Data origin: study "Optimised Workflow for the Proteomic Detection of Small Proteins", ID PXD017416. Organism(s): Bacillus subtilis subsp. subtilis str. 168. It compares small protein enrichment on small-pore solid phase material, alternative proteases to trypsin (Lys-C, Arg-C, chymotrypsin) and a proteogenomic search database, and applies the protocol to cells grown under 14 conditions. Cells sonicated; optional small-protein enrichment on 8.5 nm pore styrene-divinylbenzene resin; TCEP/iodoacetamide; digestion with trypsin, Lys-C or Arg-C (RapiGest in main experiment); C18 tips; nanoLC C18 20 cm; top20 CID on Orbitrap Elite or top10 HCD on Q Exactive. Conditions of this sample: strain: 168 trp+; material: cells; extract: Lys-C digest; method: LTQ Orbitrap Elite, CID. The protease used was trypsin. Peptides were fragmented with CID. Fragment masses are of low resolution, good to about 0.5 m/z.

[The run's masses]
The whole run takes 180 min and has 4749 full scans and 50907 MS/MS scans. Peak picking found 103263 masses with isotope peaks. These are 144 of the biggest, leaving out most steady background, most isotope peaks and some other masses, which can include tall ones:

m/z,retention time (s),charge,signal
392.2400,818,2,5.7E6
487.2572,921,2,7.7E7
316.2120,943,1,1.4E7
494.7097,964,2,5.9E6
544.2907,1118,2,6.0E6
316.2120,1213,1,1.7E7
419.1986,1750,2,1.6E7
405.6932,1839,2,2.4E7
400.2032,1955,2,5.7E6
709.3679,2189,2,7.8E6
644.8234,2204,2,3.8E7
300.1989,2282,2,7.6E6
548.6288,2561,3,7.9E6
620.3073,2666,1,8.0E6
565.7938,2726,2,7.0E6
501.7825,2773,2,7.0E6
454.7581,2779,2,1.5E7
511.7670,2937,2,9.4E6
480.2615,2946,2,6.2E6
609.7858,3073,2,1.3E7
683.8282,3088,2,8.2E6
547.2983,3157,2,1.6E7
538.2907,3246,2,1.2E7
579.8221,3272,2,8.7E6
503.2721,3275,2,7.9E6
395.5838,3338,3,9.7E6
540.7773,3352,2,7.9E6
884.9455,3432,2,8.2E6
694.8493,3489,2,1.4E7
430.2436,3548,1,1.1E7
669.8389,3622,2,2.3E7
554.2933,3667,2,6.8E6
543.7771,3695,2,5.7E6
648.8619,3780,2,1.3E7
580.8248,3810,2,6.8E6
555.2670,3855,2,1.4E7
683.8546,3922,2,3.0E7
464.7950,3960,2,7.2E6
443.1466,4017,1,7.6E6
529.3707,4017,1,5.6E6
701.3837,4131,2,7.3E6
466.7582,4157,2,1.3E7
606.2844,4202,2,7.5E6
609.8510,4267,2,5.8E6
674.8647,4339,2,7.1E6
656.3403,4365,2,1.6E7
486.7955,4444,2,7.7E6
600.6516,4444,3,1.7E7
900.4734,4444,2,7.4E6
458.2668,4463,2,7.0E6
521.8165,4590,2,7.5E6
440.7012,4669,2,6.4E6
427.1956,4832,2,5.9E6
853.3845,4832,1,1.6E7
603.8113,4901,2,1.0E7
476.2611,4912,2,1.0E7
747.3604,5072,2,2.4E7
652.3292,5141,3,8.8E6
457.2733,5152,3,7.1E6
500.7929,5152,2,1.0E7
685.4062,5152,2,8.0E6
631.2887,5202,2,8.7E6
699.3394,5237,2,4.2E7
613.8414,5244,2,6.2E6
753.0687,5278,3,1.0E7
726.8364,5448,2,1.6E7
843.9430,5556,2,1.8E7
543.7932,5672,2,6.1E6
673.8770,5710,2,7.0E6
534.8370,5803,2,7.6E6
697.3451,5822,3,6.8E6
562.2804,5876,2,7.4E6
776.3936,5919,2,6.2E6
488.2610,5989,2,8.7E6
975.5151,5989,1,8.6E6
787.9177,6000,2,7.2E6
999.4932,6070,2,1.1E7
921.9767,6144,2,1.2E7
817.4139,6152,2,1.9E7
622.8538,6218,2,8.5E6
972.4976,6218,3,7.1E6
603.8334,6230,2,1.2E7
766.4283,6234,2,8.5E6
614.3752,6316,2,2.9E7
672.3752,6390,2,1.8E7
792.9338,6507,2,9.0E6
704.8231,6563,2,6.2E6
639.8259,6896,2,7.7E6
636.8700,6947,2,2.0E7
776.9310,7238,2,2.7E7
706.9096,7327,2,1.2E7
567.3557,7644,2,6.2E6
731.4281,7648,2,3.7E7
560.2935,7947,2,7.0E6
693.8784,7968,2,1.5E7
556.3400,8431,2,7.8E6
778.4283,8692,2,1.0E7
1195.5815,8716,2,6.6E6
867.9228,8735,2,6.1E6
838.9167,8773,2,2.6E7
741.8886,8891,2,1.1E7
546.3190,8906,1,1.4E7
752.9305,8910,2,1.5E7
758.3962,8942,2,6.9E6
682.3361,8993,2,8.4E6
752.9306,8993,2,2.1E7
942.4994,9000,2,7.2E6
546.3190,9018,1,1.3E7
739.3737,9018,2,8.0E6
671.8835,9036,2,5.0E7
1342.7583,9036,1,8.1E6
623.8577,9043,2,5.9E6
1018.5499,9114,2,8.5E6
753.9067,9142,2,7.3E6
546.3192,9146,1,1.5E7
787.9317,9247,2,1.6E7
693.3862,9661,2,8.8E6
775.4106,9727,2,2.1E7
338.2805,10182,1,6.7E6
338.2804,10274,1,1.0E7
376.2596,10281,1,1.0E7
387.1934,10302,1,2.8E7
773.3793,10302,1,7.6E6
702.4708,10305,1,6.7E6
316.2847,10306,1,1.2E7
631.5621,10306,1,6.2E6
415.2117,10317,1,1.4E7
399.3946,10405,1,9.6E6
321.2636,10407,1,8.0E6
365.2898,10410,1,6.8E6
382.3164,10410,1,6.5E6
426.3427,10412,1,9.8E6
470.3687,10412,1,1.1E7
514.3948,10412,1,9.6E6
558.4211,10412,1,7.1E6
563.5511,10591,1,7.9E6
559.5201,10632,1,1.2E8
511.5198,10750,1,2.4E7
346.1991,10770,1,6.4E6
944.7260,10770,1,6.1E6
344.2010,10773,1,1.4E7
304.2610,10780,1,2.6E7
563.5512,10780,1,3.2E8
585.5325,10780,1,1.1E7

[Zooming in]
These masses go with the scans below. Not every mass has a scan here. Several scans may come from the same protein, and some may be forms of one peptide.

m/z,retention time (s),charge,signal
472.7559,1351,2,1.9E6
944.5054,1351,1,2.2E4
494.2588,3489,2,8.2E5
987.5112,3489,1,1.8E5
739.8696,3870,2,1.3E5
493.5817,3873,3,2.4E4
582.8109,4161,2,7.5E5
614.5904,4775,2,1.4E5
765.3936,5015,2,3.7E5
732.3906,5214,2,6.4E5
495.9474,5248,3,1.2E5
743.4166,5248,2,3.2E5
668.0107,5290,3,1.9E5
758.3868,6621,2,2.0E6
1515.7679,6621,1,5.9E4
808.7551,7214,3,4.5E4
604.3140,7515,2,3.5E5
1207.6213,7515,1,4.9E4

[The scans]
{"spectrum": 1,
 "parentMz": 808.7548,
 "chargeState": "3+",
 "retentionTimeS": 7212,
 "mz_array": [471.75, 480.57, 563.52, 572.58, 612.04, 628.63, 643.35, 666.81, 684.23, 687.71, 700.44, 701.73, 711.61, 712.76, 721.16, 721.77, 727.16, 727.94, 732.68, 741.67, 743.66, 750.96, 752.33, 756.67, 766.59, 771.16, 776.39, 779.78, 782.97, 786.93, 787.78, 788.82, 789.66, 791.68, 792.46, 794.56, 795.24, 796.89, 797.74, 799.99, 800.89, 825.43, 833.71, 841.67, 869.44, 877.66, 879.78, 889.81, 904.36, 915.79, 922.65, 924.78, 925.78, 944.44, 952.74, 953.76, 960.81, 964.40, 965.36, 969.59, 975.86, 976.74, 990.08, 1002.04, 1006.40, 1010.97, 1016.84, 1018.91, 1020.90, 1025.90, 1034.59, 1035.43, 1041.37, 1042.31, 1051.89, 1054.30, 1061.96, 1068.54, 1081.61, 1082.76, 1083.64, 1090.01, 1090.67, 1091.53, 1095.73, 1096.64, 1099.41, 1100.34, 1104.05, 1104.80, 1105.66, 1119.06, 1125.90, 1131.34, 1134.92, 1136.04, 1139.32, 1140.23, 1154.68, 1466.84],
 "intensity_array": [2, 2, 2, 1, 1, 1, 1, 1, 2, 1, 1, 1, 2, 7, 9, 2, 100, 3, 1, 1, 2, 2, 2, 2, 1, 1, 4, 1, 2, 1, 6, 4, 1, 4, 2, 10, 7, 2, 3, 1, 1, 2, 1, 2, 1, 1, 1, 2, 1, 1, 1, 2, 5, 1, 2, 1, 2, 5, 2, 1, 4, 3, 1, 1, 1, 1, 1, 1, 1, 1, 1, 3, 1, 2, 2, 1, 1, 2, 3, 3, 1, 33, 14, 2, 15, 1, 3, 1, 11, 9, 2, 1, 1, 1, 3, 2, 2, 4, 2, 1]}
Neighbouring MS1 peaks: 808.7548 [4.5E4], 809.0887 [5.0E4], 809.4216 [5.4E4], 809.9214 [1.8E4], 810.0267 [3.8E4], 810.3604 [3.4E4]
Possible peptides: {"VFPMTAEGK[+43.0058]QKLEQELEYLK": "65%", "VFPMTAEGKQK[+43.0058]LEQELEYLK": "10%"}
Annotated peaks for the first candidate:
y18-NH3+++ or y18-H2O+++	721.16
y18+++	727.16
y6	794.56
y14++	889.81
y16++	975.86
y18++	1090.01

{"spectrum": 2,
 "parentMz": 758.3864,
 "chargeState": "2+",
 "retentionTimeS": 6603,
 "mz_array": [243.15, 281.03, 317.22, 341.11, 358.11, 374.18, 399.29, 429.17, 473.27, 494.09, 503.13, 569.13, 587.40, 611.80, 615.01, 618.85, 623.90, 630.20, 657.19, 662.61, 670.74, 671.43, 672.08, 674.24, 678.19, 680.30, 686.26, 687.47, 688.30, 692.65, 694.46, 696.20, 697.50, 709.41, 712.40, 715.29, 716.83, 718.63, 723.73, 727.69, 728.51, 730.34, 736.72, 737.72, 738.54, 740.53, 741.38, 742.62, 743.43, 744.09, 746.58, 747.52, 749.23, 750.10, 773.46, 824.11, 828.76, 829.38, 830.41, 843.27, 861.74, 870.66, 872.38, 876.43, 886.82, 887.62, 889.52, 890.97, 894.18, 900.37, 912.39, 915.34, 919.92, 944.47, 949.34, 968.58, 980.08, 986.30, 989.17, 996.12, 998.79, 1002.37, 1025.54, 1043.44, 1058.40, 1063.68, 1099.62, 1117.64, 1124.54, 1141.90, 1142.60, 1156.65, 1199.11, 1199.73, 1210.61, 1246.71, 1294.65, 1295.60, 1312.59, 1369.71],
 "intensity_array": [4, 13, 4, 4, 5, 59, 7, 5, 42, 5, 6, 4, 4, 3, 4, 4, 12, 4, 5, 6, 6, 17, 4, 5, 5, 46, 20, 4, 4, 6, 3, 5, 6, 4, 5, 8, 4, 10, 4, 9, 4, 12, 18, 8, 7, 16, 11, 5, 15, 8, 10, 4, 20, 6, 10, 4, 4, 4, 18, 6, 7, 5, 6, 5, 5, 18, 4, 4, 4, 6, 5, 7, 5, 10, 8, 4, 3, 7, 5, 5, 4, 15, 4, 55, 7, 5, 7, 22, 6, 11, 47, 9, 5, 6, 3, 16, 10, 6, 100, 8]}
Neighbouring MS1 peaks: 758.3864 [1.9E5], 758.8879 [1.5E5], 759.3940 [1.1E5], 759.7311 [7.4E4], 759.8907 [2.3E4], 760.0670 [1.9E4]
Possible peptides: {"[+43.0058]-IIEDDGGSNVVGLGK": "90%"}
Annotated peaks:
y3	317.22
y4	374.18
b3	399.29
y5	473.27
y13++	623.90
y14-H2O++	671.43
y14++	680.30
b6 or y7	686.26
b7	743.43
p-H2O++	749.23
y8	773.46
y9 or b8	830.41
y10	887.62
b9	944.47
y11	1002.37
b10-H2O	1025.54
b10	1043.44
y12	1117.64
b11-H2O	1124.54
b11	1142.60
y13	1246.71
b13-H2O	1294.65
b13	1312.59
b14	1369.71

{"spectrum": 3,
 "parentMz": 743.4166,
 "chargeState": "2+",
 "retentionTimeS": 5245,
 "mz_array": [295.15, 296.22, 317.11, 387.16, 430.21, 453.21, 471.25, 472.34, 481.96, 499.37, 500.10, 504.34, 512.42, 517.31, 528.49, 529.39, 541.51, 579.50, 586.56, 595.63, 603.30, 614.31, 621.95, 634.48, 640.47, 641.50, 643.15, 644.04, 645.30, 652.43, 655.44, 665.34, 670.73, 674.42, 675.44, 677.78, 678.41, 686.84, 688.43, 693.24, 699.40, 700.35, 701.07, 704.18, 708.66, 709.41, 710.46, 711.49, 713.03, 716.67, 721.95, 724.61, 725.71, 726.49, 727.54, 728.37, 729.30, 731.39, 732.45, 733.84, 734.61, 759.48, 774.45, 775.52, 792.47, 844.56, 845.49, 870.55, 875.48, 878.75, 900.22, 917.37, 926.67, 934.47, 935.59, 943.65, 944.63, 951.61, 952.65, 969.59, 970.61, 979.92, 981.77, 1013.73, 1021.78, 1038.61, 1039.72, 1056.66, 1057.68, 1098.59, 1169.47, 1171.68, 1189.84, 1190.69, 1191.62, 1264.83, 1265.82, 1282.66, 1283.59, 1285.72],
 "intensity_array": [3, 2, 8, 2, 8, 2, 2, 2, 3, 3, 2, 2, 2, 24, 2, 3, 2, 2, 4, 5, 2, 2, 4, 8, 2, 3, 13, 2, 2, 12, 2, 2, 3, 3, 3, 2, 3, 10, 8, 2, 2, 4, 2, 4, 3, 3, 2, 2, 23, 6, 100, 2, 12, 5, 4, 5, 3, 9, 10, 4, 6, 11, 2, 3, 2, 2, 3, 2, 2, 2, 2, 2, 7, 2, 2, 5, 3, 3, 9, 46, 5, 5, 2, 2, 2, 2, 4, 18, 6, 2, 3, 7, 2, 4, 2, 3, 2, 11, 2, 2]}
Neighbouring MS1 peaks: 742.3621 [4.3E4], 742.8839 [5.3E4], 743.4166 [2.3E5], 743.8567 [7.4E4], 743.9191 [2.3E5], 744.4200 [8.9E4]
Possible peptides: unknown

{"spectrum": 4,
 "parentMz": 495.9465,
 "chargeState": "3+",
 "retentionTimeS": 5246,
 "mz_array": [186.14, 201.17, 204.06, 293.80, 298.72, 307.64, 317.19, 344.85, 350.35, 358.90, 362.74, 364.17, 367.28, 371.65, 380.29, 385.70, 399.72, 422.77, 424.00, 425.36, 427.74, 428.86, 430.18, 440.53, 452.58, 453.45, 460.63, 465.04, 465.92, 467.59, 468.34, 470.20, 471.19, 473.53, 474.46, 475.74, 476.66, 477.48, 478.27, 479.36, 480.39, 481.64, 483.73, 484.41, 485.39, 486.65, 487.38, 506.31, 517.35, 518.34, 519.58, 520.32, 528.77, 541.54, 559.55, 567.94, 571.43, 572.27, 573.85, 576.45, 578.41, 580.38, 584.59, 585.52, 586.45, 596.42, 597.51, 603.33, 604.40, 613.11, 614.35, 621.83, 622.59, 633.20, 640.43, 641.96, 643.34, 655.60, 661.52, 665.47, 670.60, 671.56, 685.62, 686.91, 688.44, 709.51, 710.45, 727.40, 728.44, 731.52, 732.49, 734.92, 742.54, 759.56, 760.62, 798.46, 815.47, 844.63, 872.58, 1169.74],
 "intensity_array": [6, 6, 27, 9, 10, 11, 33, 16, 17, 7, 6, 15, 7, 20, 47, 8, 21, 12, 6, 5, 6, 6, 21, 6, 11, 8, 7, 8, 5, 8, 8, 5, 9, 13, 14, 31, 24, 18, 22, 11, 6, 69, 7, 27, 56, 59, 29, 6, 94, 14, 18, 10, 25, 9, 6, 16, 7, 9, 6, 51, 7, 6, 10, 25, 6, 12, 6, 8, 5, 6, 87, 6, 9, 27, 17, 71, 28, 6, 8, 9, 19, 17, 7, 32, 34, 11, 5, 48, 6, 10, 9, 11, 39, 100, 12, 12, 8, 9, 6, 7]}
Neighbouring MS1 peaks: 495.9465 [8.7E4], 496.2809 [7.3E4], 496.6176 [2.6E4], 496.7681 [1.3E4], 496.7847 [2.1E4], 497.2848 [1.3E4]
Possible peptides: {"ISNDSPIAK[+43.0058]SLLGK": "90%"}
Annotated peaks:
y2-H2O	186.14
b2	201.17
y2	204.06
y3	317.19
y6++	344.85
b7++	364.17
y7++	380.29
b8++	399.72
y8-H2O++	427.74
b4	430.18
b9++ or y9++	485.39
y5	517.35
y5 13C	518.34
b10++ or y10++	528.77
b11-H2O++	576.45
b11++	585.52
b6	614.35
b12++	641.96
y12++	643.34
b13-H2O++	661.52
b13++	670.60
y13++	686.91
y6	688.44
b7	727.40
b7 13C	728.44
y7	759.56
y7 13C	760.62
b8	798.46
y8	872.58
b11	1169.74

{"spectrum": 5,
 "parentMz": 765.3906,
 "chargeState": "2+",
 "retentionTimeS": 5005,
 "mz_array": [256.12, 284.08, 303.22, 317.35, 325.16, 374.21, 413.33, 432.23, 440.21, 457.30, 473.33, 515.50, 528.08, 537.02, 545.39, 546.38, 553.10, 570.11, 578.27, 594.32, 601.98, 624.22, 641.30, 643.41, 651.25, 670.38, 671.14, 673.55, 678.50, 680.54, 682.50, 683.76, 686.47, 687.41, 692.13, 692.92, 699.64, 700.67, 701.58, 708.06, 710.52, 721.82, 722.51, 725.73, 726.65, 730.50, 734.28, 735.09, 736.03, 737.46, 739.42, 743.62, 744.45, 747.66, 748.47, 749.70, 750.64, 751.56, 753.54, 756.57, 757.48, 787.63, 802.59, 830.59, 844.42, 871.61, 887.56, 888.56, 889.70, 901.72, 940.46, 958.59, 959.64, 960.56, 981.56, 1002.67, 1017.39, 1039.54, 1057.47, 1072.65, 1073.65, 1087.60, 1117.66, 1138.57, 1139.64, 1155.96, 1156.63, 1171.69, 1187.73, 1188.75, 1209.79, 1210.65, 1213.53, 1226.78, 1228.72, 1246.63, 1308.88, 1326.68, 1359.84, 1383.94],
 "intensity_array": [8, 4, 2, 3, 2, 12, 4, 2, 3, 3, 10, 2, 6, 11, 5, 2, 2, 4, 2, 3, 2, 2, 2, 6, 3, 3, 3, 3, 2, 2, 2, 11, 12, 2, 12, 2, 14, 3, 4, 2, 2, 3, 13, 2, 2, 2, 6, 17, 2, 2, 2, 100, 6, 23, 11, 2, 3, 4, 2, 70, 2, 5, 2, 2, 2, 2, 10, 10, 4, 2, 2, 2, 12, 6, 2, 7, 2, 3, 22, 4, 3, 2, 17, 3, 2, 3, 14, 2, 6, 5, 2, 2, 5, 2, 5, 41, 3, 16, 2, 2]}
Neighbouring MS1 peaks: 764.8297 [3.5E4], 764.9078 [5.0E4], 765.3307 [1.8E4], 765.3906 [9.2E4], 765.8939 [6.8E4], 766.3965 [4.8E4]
Compared with scan 2, this peptide measures about 14.01 Da heavier. The peaks in common include that scan's y3, y4, y5, y10, y11, y12 and y13. Moved by the same mass: scan 2's b3 to 413.33, b10 to 1057.47, b11 to 1156.63, b13 to 1326.68.
Possible peptides: {"[+57.0215]-IIEDDGGSNVVGLGK": "85%"}
Annotated peaks:
y3	317.35
y4	374.21
b3	413.33
y5	473.33
b5	643.41
y7	686.47
y7 13C	687.41
b7-H2O	739.42
p-H2O++	756.57
y9	830.59
b8	844.42
y10	887.56
b9-H2O	940.46
y11	1002.67
b10-H2O	1039.54
b10	1057.47
y12	1117.66
b11-H2O	1138.57
b11	1156.63
b12	1213.53
y13-H2O	1228.72
y13	1246.63
b13	1326.68

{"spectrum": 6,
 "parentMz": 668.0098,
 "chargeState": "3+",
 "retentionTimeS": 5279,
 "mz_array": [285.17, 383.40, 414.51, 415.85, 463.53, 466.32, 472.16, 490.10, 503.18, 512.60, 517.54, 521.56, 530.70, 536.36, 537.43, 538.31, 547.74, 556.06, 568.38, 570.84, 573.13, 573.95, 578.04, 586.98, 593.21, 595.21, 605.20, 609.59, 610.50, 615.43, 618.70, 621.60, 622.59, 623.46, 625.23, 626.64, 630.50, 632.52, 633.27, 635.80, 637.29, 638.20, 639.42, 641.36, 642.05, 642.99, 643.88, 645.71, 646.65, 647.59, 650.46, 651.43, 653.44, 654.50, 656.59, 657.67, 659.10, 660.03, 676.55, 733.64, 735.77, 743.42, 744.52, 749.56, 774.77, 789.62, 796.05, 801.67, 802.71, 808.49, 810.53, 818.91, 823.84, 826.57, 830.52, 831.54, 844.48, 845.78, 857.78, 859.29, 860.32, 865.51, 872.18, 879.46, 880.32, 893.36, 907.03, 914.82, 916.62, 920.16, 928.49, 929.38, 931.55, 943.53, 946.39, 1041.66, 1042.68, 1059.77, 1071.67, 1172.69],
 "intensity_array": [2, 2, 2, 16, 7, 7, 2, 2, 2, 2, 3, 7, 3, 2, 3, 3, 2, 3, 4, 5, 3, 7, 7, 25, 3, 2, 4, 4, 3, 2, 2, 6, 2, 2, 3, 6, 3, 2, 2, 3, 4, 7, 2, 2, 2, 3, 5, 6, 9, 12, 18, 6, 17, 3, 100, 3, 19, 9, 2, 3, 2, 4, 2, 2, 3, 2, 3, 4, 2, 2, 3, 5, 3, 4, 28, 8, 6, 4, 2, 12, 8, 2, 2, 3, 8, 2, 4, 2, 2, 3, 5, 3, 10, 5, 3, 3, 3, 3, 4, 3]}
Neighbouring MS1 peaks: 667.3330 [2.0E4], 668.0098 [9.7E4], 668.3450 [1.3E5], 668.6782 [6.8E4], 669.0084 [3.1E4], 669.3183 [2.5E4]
Possible peptides: {"[+43.0058]-KVDEEVTVQTPGGEMLVK": "50%", "K[+43.0058]VDEEVTVQTPGGEMLVK": "20%"}
Annotated peaks for the first candidate:
y8++	415.85
b10++	586.98
b6	743.42
b6 13C	744.52
y8	830.52
y8 13C	831.54
b7	844.48
y9	931.55
b8	943.53
b9	1071.67
b10	1172.69

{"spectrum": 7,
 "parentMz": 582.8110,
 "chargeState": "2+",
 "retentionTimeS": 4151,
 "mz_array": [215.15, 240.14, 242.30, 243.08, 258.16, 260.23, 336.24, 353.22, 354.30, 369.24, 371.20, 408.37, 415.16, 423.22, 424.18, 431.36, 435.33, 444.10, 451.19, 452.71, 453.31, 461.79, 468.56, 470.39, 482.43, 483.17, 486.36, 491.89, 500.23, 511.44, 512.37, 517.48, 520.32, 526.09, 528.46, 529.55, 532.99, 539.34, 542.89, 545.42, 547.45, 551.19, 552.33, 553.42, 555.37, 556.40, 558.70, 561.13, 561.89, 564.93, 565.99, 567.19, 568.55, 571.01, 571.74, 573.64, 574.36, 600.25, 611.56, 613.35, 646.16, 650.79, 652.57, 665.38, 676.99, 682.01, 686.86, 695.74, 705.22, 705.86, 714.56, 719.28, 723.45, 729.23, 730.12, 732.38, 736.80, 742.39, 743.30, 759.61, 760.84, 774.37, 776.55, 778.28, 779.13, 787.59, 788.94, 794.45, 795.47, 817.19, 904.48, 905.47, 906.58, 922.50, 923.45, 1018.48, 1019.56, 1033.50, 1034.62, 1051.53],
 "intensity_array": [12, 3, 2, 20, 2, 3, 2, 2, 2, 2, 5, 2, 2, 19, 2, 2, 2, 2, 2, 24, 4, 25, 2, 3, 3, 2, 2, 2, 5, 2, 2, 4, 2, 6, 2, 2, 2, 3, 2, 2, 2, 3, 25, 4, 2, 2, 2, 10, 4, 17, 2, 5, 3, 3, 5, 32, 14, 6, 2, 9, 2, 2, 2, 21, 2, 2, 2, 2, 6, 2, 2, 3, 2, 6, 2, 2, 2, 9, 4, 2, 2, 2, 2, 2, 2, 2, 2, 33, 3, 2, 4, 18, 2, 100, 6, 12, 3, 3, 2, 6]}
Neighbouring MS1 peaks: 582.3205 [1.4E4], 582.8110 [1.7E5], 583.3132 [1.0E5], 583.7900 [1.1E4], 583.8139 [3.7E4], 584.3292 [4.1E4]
Possible peptides: {"LEQELEYLK": "99%"}
Annotated peaks:
a2	215.15
b2	243.08
y2	260.23
b3	371.20
y3	423.22
y3 13C	424.18
y7-H2O++	452.71
y7++	461.79
b4-NH3	483.17
b4	500.23
y4	552.33
y4 13C	553.42
p-H2O++	573.64
b5	613.35
y5	665.38
b6	742.39
b6 13C	743.30
y6	794.45
y6 13C	795.47
y7-H2O	904.48
b7	905.47
b7 13C	906.58
y7	922.50
y7 13C	923.45
b8	1018.48
b8 13C	1019.56
y8-H2O	1033.50
y8-H2O 13C	1034.62
y8	1051.53

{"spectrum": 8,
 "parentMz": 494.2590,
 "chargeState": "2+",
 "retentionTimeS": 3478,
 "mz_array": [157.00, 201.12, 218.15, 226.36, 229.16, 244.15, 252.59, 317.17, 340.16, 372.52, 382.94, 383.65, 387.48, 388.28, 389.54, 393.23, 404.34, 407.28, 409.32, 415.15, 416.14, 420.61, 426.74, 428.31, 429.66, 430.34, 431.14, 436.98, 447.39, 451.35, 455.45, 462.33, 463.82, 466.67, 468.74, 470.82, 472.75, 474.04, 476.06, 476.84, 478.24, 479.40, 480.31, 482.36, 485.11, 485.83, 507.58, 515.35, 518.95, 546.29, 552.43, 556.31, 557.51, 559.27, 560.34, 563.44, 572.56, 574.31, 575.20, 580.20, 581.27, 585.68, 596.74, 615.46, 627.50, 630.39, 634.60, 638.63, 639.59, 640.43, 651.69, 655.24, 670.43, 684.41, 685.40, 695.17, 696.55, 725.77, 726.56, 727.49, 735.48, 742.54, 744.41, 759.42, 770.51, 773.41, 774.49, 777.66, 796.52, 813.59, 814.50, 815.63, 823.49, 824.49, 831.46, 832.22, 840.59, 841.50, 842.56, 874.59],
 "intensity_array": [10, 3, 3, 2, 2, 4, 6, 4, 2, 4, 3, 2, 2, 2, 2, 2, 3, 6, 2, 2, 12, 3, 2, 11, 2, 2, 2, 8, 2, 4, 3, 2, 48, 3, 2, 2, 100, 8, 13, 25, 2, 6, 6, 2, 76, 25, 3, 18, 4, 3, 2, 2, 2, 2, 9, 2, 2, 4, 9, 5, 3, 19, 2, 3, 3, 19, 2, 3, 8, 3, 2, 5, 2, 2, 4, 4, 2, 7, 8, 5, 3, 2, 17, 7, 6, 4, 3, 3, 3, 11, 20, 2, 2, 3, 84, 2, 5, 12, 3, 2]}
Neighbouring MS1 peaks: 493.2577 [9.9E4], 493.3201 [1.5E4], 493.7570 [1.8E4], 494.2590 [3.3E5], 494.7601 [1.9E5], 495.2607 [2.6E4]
Possible peptides: {"[+43.0058]-ISNDSPIAK": "85%"}
Annotated peaks:
b1	157.00
y2-NH3	201.12
y2	218.15
b2	244.15
b3-H2O	340.16
y4	428.31
p-H2O++	485.11
y5	515.35
b5	560.34
y6	630.39
y7	744.41
y8-NH3	814.50
y8-NH3 13C	815.63
b8-H2O	823.49
b8-NH3	824.49
y8	831.46
b8	841.50
b8 13C	842.56

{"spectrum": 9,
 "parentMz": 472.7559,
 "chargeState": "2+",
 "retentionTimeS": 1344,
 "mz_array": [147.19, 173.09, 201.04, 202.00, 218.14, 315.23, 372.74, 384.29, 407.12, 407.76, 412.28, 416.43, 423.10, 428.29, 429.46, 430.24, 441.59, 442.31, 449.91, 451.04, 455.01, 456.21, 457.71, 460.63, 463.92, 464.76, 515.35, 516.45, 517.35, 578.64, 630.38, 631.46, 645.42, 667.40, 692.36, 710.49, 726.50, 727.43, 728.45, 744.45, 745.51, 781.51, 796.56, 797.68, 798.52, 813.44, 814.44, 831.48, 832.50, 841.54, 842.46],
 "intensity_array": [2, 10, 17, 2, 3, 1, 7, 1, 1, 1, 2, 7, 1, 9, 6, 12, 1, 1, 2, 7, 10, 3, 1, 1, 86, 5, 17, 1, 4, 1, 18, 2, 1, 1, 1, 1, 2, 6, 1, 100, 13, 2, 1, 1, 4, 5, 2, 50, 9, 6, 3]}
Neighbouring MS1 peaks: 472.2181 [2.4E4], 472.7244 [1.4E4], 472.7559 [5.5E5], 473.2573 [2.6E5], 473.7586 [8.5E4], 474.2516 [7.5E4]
Against scan 8, this peptide measures about 43.01 Da lighter. The peaks in common include scan 8's y2, y4, y5, y6, y7 and y8. Moved by the same mass: that scan's b2 to 201.04, b5 to 517.35, b8 to 798.52.
Possible peptides: {"ISNDSPIAK": "99%"}
Annotated peaks:
a2	173.09
b2	201.04
y2	218.14
y7++	372.74
b4-H2O	412.28
y8++	416.43
y4	428.29
b4	430.24
p-H2O++	463.92
y5	515.35
y5 13C	516.45
b5	517.35
y6	630.38
y6 13C	631.46
y7	744.45
y7 13C	745.51
b8	798.52
y8-H2O	813.44
y8	831.48
y8 13C	832.50

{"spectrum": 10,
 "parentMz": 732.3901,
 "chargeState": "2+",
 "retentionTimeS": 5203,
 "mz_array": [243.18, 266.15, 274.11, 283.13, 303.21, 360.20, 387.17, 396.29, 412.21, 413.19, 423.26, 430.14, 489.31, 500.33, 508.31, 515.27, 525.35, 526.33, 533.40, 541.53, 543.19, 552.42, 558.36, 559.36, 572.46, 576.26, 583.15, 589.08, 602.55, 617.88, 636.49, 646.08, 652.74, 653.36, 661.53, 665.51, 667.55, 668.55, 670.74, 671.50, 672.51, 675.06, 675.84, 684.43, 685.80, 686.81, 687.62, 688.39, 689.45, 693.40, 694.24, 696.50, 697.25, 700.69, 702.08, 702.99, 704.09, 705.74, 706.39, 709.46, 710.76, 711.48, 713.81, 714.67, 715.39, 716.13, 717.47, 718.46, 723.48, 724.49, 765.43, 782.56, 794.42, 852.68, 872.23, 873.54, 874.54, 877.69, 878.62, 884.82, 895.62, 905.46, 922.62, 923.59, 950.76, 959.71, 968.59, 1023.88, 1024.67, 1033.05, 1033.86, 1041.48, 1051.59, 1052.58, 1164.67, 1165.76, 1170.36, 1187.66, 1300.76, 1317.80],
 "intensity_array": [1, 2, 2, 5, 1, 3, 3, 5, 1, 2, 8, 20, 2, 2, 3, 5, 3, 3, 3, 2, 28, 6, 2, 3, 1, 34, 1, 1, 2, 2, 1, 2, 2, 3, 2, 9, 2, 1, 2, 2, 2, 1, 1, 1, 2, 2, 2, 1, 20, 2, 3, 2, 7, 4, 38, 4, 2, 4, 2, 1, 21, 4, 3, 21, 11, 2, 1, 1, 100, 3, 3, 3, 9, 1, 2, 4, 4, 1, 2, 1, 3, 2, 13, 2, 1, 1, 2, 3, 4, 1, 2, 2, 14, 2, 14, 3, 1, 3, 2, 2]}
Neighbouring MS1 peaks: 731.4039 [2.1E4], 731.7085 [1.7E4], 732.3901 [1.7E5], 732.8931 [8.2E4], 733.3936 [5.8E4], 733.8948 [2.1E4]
Against scan 7, this peptide measures about 299.16 Da heavier. Shared peaks include that scan's y3, y4, y5, y6, y7 and y8.
Possible peptides: {"QK[+43.0058]LEQELEYLK": "85%"}
Annotated peaks:
b2-NH3	283.13
b3-NH3	396.29
y3	423.26
b4-NH3	525.35
y4	552.42
b5-NH3	653.36
y5	665.51
p-H2O++	723.48
b6-NH3	782.56
y6	794.42
b7-NH3	895.62
y7	922.62
y7 13C	923.59
b8-NH3	1024.67
y8	1051.59
y8 13C	1052.58
y9	1164.67
y9 13C	1165.76
b9-NH3	1187.66
b10-NH3	1300.76

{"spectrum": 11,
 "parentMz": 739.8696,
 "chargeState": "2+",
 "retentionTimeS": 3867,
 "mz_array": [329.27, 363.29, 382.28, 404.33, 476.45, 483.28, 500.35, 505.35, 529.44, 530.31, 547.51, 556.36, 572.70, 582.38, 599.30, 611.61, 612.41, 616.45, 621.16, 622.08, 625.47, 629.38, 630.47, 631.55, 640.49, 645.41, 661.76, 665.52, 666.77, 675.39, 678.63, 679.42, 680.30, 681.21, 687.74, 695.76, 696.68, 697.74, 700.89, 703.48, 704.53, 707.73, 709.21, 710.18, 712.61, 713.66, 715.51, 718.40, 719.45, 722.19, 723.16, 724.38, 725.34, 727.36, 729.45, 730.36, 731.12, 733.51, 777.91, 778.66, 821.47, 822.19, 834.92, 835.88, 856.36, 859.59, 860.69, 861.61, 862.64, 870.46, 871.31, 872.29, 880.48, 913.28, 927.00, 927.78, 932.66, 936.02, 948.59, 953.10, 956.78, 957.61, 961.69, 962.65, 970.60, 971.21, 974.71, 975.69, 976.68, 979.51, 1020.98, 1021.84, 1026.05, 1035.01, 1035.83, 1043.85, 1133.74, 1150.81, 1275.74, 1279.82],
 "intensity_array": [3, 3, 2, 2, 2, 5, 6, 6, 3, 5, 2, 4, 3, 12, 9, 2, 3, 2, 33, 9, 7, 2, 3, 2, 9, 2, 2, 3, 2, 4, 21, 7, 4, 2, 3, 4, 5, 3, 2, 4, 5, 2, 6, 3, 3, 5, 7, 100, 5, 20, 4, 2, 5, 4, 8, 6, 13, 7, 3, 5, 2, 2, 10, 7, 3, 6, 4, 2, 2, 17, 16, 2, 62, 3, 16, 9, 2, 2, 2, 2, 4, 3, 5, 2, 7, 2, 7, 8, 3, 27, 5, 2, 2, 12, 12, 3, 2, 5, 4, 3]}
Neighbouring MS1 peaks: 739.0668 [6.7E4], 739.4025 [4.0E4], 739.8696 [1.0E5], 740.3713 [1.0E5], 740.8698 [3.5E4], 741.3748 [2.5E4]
Possible peptides: {"AQEK[+43.0058]VFPMTAEGK": "90%"}
Annotated peaks:
b3	329.27
y4	404.33
b4-NH3	483.28
b4	500.35
y5	505.35
b5-NH3	582.38
b5	599.30
y11++	640.49
a6	718.40
b6-NH3	729.45
p-H2O++	731.12
y7	733.51
y8	880.48
y9	979.51
b11	1275.74
y11	1279.82

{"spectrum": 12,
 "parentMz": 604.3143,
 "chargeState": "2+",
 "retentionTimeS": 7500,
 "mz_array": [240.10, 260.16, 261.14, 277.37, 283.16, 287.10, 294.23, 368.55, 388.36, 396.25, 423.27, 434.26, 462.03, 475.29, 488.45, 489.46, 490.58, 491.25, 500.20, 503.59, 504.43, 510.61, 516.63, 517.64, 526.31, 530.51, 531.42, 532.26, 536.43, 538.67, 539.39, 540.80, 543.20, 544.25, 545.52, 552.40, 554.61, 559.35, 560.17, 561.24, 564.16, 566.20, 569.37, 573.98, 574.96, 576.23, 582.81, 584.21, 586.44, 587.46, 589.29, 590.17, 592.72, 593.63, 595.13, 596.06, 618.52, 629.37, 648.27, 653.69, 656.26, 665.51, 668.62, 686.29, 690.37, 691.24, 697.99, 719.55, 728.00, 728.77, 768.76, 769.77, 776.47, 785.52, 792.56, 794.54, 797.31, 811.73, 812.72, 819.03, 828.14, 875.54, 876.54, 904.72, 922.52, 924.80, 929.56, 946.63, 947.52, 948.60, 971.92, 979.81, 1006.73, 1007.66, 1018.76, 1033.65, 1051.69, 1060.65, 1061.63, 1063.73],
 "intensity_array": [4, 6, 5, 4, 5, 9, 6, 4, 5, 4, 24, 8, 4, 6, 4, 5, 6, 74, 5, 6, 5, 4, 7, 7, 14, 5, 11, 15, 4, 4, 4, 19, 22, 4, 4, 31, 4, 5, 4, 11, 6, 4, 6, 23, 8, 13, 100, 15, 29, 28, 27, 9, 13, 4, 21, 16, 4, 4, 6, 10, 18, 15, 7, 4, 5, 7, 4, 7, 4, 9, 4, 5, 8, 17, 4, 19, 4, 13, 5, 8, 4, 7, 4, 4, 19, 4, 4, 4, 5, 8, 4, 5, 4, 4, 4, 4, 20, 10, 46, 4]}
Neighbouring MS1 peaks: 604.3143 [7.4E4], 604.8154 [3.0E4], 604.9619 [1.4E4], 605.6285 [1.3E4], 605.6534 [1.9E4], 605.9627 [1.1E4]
Against scan 7, the neutral mass is about 43.01 Da heavier. Shared peaks include that scan's y2, y3, y4, y5, y6, y7 and y8. Moved by the same mass: that scan's b4 to 543.20, b5 to 656.26, b6 to 785.52, b7 to 948.60, b8 to 1061.63.
Possible peptides: {"[+43.0058]-LEQELEYLK": "90%"}
Annotated peaks:
y2	260.16
b3-H2O	396.25
y3	423.27
b4-NH3 or y8++	526.31
b4	543.20
b4 13C	544.25
y4	552.40
b5	656.26
y5	665.51
y6-H2O	776.47
b6	785.52
y6	794.54
y7	922.52
b7	948.60
y8	1051.69
b8	1061.63

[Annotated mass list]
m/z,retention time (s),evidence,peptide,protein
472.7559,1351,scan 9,ISNDSPIAK,greA
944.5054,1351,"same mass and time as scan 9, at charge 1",ISNDSPIAK,greA
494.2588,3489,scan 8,[+43.0058]-ISNDSPIAK,greA
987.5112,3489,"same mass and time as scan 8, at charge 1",[+43.0058]-ISNDSPIAK,greA
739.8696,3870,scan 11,AQEK[+43.0058]VFPMTAEGK,greA
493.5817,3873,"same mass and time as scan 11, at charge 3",AQEK[+43.0058]VFPMTAEGK,greA
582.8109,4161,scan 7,LEQELEYLK,greA
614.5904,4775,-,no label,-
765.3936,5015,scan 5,[+57.0215]-IIEDDGGSNVVGLGK,greA
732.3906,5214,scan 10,QK[+43.0058]LEQELEYLK,greA
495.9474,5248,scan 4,ISNDSPIAK[+43.0058]SLLGK,greA
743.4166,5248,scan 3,no label,-
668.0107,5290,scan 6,[+43.0058]-KVDEEVTVQTPGGEMLVK (uncertain),"greA, if the peptide is right"
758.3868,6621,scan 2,[+43.0058]-IIEDDGGSNVVGLGK,greA
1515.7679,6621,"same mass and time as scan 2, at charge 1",[+43.0058]-IIEDDGGSNVVGLGK,greA
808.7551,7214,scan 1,VFPMTAEGK[+43.0058]QKLEQELEYLK (uncertain),"greA, if the peptide is right"
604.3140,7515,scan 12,[+43.0058]-LEQELEYLK,greA
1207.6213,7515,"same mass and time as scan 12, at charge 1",[+43.0058]-LEQELEYLK,greA

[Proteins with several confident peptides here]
- Scans 2, 4, 5, 7, 8, 9, 10, 11 and 12: 6 peptides of Transcription elongation factor GreA (greA, P80240). These scans cover residues 2-25, 77-91 and 121-134 of its 157 residues. Scans 1 and 6 may belong here too.